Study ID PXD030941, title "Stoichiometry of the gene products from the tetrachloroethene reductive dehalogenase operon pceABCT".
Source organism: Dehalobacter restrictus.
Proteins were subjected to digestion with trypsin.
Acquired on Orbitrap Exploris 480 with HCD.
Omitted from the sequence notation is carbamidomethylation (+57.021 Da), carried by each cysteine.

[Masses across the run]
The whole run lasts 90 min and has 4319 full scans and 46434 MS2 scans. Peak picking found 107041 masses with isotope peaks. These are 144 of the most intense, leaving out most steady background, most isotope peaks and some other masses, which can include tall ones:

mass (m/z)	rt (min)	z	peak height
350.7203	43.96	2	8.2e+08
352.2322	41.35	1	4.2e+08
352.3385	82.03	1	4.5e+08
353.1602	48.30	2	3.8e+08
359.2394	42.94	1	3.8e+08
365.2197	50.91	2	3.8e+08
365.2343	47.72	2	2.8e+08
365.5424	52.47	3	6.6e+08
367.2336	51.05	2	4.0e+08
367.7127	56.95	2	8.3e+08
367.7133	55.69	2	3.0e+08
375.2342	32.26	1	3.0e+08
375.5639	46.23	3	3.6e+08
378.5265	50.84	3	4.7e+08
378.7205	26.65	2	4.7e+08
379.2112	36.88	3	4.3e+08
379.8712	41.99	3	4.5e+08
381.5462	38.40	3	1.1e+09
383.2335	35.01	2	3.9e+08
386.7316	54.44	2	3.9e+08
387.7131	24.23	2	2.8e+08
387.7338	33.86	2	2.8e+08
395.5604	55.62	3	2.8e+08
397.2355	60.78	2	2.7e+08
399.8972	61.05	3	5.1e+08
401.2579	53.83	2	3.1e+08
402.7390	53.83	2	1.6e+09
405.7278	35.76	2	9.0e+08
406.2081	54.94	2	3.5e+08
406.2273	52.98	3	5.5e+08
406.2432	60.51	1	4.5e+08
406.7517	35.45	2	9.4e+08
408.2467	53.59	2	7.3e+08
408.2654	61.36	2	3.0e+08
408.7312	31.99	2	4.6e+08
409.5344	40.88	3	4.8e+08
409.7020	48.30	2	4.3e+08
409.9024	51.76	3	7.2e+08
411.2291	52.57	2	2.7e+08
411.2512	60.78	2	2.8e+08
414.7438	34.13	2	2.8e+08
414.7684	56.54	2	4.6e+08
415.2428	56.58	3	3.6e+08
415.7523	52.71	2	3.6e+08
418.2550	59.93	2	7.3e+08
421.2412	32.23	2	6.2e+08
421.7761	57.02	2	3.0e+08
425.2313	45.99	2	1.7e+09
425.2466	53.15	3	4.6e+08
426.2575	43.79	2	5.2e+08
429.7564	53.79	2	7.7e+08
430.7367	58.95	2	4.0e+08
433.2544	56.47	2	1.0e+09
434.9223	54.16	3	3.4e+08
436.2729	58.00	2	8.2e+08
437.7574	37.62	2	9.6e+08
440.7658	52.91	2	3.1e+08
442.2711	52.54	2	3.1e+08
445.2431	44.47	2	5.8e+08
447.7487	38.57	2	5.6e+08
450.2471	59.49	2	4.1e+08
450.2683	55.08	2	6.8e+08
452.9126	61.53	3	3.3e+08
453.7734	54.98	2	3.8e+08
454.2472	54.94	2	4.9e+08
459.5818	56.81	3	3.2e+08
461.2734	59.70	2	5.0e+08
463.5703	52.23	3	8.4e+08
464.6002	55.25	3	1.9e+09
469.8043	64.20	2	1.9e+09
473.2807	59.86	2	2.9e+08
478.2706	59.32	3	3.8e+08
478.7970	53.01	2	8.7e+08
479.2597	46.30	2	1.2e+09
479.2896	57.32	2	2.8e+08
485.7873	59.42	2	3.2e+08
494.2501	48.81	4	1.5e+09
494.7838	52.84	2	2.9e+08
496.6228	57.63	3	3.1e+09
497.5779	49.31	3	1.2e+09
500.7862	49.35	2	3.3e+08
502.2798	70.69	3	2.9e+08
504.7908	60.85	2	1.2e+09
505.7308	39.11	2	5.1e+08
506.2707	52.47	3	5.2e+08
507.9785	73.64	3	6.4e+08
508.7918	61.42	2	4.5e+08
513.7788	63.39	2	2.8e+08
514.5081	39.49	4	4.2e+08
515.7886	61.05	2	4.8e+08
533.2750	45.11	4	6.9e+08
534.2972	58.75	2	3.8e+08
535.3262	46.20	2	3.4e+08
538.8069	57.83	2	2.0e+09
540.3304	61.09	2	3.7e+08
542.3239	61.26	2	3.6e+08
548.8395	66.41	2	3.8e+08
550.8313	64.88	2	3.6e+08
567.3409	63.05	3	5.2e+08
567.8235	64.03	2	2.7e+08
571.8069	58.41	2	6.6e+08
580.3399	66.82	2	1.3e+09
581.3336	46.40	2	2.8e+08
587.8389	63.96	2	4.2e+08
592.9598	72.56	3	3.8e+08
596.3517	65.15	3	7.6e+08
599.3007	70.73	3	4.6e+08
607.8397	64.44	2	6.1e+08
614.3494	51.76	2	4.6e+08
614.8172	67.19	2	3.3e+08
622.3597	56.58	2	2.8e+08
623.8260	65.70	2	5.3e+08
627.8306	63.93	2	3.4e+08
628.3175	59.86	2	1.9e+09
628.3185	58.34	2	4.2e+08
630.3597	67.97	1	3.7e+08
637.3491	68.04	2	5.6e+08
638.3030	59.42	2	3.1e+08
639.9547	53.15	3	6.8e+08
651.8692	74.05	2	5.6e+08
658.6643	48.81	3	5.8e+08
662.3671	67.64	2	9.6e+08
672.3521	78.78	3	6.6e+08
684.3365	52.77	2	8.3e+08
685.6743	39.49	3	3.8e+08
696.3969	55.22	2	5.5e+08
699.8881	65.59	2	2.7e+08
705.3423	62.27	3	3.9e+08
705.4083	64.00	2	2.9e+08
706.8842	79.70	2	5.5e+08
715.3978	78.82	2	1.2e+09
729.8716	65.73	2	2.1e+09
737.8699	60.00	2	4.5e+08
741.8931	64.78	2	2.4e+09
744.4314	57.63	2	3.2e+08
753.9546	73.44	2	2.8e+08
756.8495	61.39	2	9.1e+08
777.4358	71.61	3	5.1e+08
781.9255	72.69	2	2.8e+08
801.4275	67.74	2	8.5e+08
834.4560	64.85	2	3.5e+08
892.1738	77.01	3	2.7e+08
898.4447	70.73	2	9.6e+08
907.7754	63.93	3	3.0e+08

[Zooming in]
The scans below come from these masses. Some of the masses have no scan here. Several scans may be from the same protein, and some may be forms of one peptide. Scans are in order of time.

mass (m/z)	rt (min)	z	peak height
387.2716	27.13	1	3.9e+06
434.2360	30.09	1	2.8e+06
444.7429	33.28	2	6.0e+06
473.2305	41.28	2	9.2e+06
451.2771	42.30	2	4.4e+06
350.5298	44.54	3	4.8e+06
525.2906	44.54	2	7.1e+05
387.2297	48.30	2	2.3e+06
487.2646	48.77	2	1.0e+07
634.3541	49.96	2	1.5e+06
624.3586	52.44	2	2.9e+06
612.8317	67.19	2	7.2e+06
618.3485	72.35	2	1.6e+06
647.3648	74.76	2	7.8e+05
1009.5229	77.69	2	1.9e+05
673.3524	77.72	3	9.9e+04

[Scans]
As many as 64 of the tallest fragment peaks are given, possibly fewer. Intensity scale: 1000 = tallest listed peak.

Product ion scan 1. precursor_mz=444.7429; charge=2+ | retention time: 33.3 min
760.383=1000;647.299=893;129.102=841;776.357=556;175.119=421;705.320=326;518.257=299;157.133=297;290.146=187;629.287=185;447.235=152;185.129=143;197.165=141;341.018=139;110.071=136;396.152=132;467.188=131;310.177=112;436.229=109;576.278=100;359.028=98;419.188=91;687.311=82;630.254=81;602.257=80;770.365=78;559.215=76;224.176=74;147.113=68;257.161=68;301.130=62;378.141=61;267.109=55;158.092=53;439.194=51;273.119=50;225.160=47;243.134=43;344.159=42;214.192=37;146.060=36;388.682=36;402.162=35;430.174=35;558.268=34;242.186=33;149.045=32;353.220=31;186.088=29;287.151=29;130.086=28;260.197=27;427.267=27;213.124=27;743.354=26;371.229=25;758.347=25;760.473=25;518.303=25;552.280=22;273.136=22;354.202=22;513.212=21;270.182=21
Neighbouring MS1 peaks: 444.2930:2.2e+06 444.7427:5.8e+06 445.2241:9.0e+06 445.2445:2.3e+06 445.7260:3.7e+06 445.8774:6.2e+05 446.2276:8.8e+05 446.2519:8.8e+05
Putative IDs:
* KLEVEDR | near certain, 99%
Protein: Stage 0 sporulation protein A homolog (GQ588_07480, A0A857DJ37)
Peak annotations: 158.092: y_1-NH3; 175.119: y_1; 214.192: a_2; 224.176: b_2-H2O; 225.160: b_2-NH3; 242.186: b_2; 243.134: LE internal; 273.119: y_2-NH3; 290.146: y_2; 353.220: b_3-H2O; 354.202: b_3-NH3; 371.229: b_3; 402.162: y_3-NH3; 419.188: y_3; 436.229: prec-NH3^2; 518.257: y_4; 629.287: y_5-H2O; 647.299: y_5; 743.354: y_6-NH3; 760.383: y_6

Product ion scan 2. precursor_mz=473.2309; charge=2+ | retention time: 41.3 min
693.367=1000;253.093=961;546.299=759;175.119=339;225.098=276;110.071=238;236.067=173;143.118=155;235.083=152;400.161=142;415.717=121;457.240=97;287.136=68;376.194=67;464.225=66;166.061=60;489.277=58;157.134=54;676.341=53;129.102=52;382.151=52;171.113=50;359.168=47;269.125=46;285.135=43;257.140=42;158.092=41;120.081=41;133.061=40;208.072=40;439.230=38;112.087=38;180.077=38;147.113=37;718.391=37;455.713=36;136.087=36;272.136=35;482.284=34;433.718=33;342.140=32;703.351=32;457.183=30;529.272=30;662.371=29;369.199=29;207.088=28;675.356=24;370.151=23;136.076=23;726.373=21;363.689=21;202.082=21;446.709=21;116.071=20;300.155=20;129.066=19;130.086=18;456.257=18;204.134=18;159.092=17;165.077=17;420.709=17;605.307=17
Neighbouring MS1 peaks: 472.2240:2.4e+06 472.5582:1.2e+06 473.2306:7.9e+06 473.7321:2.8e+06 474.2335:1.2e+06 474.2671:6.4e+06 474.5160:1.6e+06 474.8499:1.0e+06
Putative IDs:
* DHFGLSNR | near certain, 99%
Protein: Stage 0 sporulation protein A homolog (GQ588_07480, A0A857DJ37)
Peak annotations: 110.071: immonium H; 112.087: immonium R-NH3; 120.081: immonium F; 143.118: GL-CO internal; 158.092: y_1-NH3; 171.113: GL internal; 175.119: y_1; 202.082: SN internal; 225.098: a_2; 235.083: b_2-H2O; 253.093: b_2; 257.140: HF-CO internal; 272.136: y_2-NH3; 285.135: HF internal; 359.168: y_3-NH3; 376.194: y_3; 382.151: b_3-H2O; 400.161: b_3; 415.717: y_7^2; 457.183: b_4; 464.225: prec-H2O^2; 489.277: y_4; 529.272: y_5-NH3; 546.299: y_5; 675.356: y_6-H2O; 676.341: y_6-NH3; 693.367: y_6

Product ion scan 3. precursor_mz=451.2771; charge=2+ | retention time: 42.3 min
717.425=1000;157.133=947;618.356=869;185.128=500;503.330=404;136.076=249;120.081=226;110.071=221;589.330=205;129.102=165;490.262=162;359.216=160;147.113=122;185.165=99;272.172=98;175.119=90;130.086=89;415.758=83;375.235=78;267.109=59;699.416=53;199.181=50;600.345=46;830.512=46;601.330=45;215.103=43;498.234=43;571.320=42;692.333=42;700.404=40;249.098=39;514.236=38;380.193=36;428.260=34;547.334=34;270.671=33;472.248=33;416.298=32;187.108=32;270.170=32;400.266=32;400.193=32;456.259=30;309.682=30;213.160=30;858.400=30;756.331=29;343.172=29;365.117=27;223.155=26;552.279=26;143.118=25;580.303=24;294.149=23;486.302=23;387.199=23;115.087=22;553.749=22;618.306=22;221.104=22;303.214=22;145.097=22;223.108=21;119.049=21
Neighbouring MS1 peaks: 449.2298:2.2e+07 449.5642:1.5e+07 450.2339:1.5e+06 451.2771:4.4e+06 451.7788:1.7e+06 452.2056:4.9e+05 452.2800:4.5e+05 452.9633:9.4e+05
Putative IDs:
* ALVDSIRK | near certain, 99%
Protein: Stage 0 sporulation protein A homolog (GQ588_07480, A0A857DJ37)
Peak annotations: 129.102: y_1-H2O; 130.086: y_1-NH3; 147.113: y_1; 157.133: a_2; 185.128: b_2; 185.165: LV-CO internal; 187.108: VD-CO internal; 213.160: LV internal; 215.103: VD internal; 303.214: y_2; 309.682: y_5^2; 359.216: y_6^2; 415.758: y_7^2; 416.298: y_3; 472.248: DSIR internal; 486.302: y_4-NH3; 503.330: y_4; 600.345: y_5-H2O; 601.330: y_5-NH3; 618.356: y_5; 699.416: y_6-H2O; 700.404: y_6-NH3; 717.425: y_6; 830.512: y_7

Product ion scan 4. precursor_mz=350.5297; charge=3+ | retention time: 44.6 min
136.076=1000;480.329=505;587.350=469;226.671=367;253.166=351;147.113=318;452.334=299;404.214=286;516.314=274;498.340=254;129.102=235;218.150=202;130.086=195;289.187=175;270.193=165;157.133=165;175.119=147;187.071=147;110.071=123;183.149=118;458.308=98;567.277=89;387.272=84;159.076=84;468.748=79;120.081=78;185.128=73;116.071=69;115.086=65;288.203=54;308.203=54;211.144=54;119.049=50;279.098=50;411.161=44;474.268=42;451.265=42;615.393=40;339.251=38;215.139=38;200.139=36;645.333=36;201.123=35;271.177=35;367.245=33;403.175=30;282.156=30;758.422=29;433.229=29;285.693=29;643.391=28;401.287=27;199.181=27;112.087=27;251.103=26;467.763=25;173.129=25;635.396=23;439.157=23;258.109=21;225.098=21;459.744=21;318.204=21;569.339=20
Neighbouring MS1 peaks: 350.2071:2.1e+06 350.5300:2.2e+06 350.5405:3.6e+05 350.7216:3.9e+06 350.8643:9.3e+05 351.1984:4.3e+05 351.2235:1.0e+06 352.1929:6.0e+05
Putative IDs:
* IADDHPLLR | very likely, 90%
Protein: Stage 0 sporulation protein A homolog (GQ588_07480, A0A857DJ37)
Peak annotations: 110.071: immonium H; 112.087: immonium R-NH3; 157.133: a_2; 175.119: y_1; 185.128: b_2; 270.193: y_2-H2O; 271.177: y_2-NH3; 288.203: y_2; 318.204: y_5^2; 401.287: y_3; 433.229: y_7^2; 459.744: y_8-H2O^2; 468.748: y_8^2; 480.329: y_4-H2O; 498.340: y_4; 635.396: y_5

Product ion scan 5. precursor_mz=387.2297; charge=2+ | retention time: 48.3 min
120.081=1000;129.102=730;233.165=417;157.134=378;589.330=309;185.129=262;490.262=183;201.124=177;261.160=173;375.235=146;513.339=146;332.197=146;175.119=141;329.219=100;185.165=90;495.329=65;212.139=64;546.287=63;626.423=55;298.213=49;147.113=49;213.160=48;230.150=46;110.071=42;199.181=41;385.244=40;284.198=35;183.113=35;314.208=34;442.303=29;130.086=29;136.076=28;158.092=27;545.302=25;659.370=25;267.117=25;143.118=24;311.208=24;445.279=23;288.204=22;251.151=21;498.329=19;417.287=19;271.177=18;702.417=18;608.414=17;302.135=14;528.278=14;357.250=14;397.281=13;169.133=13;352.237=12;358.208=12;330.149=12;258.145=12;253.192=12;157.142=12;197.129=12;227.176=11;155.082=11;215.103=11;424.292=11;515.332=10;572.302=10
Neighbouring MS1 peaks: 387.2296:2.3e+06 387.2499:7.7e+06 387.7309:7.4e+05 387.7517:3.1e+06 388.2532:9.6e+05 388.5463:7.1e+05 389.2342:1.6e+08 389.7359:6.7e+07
Relative to scan 3, the neutral mass is about 128.09 Da lighter. Shared peaks include scan 3's b_2. Moved by the same mass: that scan's y_2 to 175.119 (y_1 here), y_3 to 288.204 (y_2 here), y_4 to 375.235 (y_3 here), y_5 to 490.262 (y_4 here), y_6 to 589.330 (y_5 here).
Putative IDs:
* ALVDSIR | near certain, 99%
Protein: Stage 0 sporulation protein A homolog (GQ588_07480, A0A857DJ37)
Peak annotations: 157.134: a_2; 158.092: y_1-NH3; 175.119: y_1; 185.129: b_2; 271.177: y_2-NH3; 284.198: b_3; 288.204: y_2; 302.135: VDS internal; 358.208: y_3-NH3; 375.235: y_3; 490.262: y_4; 572.302: y_5-NH3; 589.330: y_5; 702.417: y_6

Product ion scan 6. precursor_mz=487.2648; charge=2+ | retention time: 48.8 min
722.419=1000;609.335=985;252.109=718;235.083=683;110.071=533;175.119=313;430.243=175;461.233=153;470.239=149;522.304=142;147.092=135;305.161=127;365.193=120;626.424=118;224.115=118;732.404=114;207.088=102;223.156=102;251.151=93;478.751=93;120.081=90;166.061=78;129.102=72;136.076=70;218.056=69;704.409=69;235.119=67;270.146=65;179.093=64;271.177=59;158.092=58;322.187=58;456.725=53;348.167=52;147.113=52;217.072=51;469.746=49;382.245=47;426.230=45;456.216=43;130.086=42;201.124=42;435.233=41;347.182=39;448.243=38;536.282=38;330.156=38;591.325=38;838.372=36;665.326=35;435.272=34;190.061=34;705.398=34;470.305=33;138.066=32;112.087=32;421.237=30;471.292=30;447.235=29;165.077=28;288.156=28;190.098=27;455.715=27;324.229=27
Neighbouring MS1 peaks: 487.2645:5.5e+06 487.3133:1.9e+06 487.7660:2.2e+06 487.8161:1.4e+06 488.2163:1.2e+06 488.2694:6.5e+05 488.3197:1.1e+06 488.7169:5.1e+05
Putative IDs:
* NHLSSIFR | near certain, 99%
Protein: Stage 0 sporulation protein A homolog (GQ588_07480, A0A857DJ37)
Peak annotations: 110.071: immonium H; 112.087: immonium R-NH3; 120.081: immonium F; 158.092: y_1-NH3; 175.119: y_1; 201.124: LS internal; 223.156: HL-CO internal; 224.115: a_2; 235.083: b_2-NH3; 251.151: HL internal; 252.109: b_2; 270.146: LSS-H2O internal; 288.156: LSS internal; 305.161: y_2-NH3; 322.187: y_2; 347.182: b_3-H2O; 348.167: b_3-NH3; 365.193: b_3; 421.237: y_7-H2O^2; 430.243: y_7^2; 435.272: y_3; 478.751: prec-NH3^2; 522.304: y_4; 591.325: y_5-H2O; 609.335: y_5; 704.409: y_6-H2O; 705.398: y_6-NH3; 722.419: y_6

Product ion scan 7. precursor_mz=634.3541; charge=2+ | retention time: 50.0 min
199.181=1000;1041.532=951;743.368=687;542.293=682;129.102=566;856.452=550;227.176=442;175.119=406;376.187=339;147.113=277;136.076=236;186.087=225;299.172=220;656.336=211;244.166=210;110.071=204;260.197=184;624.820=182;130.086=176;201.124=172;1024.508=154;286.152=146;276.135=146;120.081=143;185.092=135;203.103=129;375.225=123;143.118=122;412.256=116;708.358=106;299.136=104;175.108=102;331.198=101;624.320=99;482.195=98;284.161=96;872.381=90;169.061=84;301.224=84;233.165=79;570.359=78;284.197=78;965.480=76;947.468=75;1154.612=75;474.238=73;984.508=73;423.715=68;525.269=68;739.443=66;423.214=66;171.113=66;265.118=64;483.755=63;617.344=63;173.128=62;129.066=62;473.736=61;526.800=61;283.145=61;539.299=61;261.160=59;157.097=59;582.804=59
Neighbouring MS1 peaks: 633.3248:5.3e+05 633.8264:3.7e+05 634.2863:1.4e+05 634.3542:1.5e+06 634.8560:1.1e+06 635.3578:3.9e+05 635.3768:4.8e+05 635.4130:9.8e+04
Putative IDs:
* LLGQLSNPNSPK | near certain, 99%
Protein: Stage 0 sporulation protein A homolog (GQ588_07480, A0A857DJ37)
Peak annotations: 129.102: y_1-H2O; 130.086: y_1-NH3; 143.118: LG-CO internal; 147.113: y_1; 157.097: SP-CO internal; 171.113: LG internal; 173.128: LS-CO internal; 185.092: SP internal; 186.087: GQ internal; 199.181: a_2; 201.124: LS internal; 227.176: b_2; 244.166: y_2; 284.197: b_3; 299.136: SNP internal; 299.172: LGQ internal; 331.198: y_3; 412.256: b_4; 483.755: y_9-H2O^2; 525.269: y_5-NH3; 542.293: y_5; 656.336: y_6; 743.368: y_7; 856.452: y_8; 984.508: y_9; 1024.508: y_10-NH3; 1041.532: y_10; 1154.612: y_11

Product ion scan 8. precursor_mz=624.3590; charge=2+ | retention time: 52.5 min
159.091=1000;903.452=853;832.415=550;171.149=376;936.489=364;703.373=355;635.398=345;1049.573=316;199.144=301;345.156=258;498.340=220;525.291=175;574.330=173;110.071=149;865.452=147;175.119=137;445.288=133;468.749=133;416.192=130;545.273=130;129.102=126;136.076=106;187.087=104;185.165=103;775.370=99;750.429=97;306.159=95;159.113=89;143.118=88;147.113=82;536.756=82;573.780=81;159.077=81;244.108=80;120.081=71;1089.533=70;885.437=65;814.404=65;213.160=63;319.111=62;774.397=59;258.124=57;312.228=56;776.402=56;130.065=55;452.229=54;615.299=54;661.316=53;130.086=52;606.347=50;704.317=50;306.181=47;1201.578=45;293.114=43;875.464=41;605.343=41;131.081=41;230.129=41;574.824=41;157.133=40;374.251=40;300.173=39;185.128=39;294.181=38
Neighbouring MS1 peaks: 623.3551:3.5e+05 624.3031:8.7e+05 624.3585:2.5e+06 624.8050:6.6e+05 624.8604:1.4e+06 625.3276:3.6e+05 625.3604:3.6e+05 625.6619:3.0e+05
Compared with scan 4, this peptide measures about 198.14 Da heavier. Shared peaks include that scan's y_1, y_4, y_5 and y_8^2.
Putative IDs:
* VVIADDHPLLR | near certain, 99%
Protein: Stage 0 sporulation protein A homolog (GQ588_07480, A0A857DJ37)
Peak annotations: 110.071: immonium H; 171.149: a_2; 175.119: y_1; 199.144: b_2; 312.228: b_3; 468.749: y_8^2; 498.340: y_4; 525.291: y_9^2; 574.824: y_10^2; 635.398: y_5; 750.429: y_6; 865.452: y_7; 936.489: y_8; 1049.573: y_9

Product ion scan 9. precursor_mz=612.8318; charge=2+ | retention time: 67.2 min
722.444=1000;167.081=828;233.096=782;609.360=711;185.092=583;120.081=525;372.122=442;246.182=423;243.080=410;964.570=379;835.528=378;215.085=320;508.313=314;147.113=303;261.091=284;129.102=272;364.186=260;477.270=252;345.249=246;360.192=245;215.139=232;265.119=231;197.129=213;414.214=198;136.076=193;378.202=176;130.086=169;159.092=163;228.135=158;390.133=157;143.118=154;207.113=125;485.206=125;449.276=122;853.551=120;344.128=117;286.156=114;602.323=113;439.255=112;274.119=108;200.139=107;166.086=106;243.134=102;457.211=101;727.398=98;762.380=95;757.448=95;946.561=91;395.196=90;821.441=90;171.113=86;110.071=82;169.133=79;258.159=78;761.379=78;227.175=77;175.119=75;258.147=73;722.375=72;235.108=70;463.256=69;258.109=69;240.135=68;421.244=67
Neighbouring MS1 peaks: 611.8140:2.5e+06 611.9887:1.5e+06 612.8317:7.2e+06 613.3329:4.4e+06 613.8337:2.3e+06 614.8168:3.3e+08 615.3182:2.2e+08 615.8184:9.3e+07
Putative IDs:
* EMEILTYVVK | near certain, 99%
Protein: Stage 0 sporulation protein A homolog (GQ588_07480, A0A857DJ37)
Peak annotations: 129.102: y_1-H2O; 130.086: y_1-NH3; 136.076: immonium Y; 147.113: y_1; 197.129: LT-H2O internal; 215.139: LT internal; 227.175: IL internal; 233.096: a_2; 243.080: b_2-H2O; 243.134: EI internal; 246.182: y_2; 261.091: b_2; 265.119: TY internal; 345.249: y_3; 360.192: LTY-H2O internal; 364.186: TYV internal; 372.122: b_3-H2O; 378.202: LTY internal; 390.133: b_3; 463.256: TYVV internal; 477.270: LTYV internal; 485.206: b_4-H2O; 508.313: y_4; 609.360: y_5; 722.444: y_6; 835.528: y_7; 946.561: y_8-H2O; 964.570: y_8

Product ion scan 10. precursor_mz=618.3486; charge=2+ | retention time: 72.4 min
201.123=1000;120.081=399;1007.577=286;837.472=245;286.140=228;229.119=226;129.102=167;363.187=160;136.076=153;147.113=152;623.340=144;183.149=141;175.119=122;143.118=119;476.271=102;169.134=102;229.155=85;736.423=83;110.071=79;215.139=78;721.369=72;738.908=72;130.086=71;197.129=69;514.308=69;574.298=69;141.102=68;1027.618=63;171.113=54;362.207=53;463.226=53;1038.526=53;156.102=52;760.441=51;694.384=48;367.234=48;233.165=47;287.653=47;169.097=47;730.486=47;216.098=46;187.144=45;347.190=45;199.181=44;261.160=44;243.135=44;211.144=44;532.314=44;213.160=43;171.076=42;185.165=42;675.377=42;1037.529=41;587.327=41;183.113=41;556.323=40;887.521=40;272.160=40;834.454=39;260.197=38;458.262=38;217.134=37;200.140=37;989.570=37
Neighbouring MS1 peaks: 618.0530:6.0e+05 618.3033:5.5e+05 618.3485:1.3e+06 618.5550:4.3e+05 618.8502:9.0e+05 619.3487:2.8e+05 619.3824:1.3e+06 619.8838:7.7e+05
Putative IDs:
* DIGLTLFISEK | near certain, 99%
Protein: Stage 0 sporulation protein A homolog (GQ588_07480, A0A857DJ37)
Peak annotations: 120.081: immonium F; 129.102: y_1-H2O; 130.086: y_1-NH3; 143.118: IG-CO internal; 147.113: y_1; 171.113: IG internal; 187.144: LT-CO internal; 197.129: LT-H2O internal; 201.123: a_2; 215.139: LT internal; 229.119: b_2; 233.165: LF-CO internal; 261.160: LF internal; 272.160: GLT internal; 286.140: b_3; 362.207: TLF internal; 363.187: y_3; 458.262: y_4-H2O; 476.271: y_4; 623.340: y_5; 736.423: y_6; 837.472: y_7; 989.570: y_9-H2O; 1007.577: y_9

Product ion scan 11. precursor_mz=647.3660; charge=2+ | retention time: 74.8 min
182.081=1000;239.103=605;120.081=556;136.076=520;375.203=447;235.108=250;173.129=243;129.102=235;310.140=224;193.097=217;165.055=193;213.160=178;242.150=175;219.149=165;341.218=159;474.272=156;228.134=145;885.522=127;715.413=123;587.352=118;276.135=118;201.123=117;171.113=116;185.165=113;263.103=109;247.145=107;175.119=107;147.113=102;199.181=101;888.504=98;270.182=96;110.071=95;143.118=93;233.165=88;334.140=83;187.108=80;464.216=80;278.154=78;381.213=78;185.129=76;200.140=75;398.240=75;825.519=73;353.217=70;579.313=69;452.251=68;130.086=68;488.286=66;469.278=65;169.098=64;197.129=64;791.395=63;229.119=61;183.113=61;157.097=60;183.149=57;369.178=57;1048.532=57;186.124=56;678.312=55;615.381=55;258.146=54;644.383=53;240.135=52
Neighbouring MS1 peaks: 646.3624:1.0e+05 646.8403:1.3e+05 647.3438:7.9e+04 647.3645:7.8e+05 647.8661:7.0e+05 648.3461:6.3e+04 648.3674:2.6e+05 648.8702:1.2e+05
Putative IDs:
* VFQVLQLGVAGY | near certain, 99%
Protein: Stage 0 sporulation protein A homolog (GQ588_07480, A0A857DJ37)
Peak annotations: 120.081: immonium F; 129.102: GV-CO internal; 136.076: immonium Y; 143.118: LG-CO internal; 157.097: GV internal; 171.113: LG internal; 182.081: y_1; 185.165: VL-CO internal; 200.140: QV-CO internal; 213.160: VL internal; 219.149: a_2; 228.134: QV internal; 239.103: y_2; 242.150: LQ internal; 247.145: b_2; 270.182: LGV internal; 276.135: FQ internal; 310.140: y_3; 341.218: QVL internal; 375.203: b_3; 398.240: QLGV internal; 469.278: QVLQ internal; 474.272: b_4; 488.286: FQVL internal; 579.313: y_6; 587.352: b_5; 715.413: b_6; 885.522: b_8

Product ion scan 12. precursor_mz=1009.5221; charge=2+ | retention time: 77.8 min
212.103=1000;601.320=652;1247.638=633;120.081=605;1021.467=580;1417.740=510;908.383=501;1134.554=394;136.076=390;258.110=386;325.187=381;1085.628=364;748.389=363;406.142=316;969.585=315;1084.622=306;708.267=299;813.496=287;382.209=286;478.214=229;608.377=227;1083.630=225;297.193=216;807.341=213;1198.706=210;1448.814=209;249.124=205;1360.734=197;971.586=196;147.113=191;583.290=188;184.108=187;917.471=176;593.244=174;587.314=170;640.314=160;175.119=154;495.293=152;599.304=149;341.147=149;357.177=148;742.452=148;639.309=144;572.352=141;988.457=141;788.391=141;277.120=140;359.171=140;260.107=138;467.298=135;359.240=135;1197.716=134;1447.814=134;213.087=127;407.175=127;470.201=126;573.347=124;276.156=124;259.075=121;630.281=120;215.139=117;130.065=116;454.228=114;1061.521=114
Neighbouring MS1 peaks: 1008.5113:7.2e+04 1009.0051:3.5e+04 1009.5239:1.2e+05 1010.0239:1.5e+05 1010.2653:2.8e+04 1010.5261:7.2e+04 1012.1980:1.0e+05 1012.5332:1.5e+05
Putative IDs:
* EFPNIGILILTVDDSDEK | near certain, 99%
Protein: Stage 0 sporulation protein A homolog (GQ588_07480, A0A857DJ37)
Peak annotations: 120.081: immonium F; 147.113: y_1; 249.124: a_2; 276.156: y_2; 277.120: b_2; 325.187: PNI internal; 359.171: FPN internal; 382.209: PNIG internal; 470.201: b_4-H2O; 478.214: y_4; 495.293: PNIGI internal; 583.290: b_5-H2O; 593.244: y_5; 608.377: PNIGIL internal; 640.314: b_6-H2O; 708.267: y_6; 807.341: y_7; 908.383: y_8; 1021.467: y_9; 1134.554: y_10; 1247.638: y_11; 1360.734: y_12; 1417.740: y_13

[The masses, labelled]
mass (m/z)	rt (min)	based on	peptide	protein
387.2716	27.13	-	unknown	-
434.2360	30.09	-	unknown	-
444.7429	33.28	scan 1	KLEVEDR	Stage 0 sporulation protein A homolog (A0A857DJ37)
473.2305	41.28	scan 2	DHFGLSNR	Stage 0 sporulation protein A homolog (A0A857DJ37)
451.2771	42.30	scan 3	ALVDSIRK	Stage 0 sporulation protein A homolog (A0A857DJ37)
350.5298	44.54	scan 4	IADDHPLLR	Stage 0 sporulation protein A homolog (A0A857DJ37)
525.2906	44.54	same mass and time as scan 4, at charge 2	IADDHPLLR	Stage 0 sporulation protein A homolog (A0A857DJ37)
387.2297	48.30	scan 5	ALVDSIR	Stage 0 sporulation protein A homolog (A0A857DJ37)
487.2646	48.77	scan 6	NHLSSIFR	Stage 0 sporulation protein A homolog (A0A857DJ37)
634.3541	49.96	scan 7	LLGQLSNPNSPK	Stage 0 sporulation protein A homolog (A0A857DJ37)
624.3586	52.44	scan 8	VVIADDHPLLR	Stage 0 sporulation protein A homolog (A0A857DJ37)
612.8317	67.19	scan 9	EMEILTYVVK	Stage 0 sporulation protein A homolog (A0A857DJ37)
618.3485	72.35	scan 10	DIGLTLFISEK	Stage 0 sporulation protein A homolog (A0A857DJ37)
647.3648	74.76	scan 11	VFQVLQLGVAGY	Stage 0 sporulation protein A homolog (A0A857DJ37)
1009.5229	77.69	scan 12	EFPNIGILILTVDDSDEK	Stage 0 sporulation protein A homolog (A0A857DJ37)
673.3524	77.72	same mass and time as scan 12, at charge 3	EFPNIGILILTVDDSDEK	Stage 0 sporulation protein A homolog (A0A857DJ37)

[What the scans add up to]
- Scans 1, 2, 3, 4, 5, 6, 7, 8, 9, 10, 11 and 12: 12 peptides of Stage 0 sporulation protein A homolog (GQ588_07480, A0A857DJ37). These scans cover residues 4-14, 72-101, 110-117, 133-162, 168-178 and 182-196 of its 212 residues.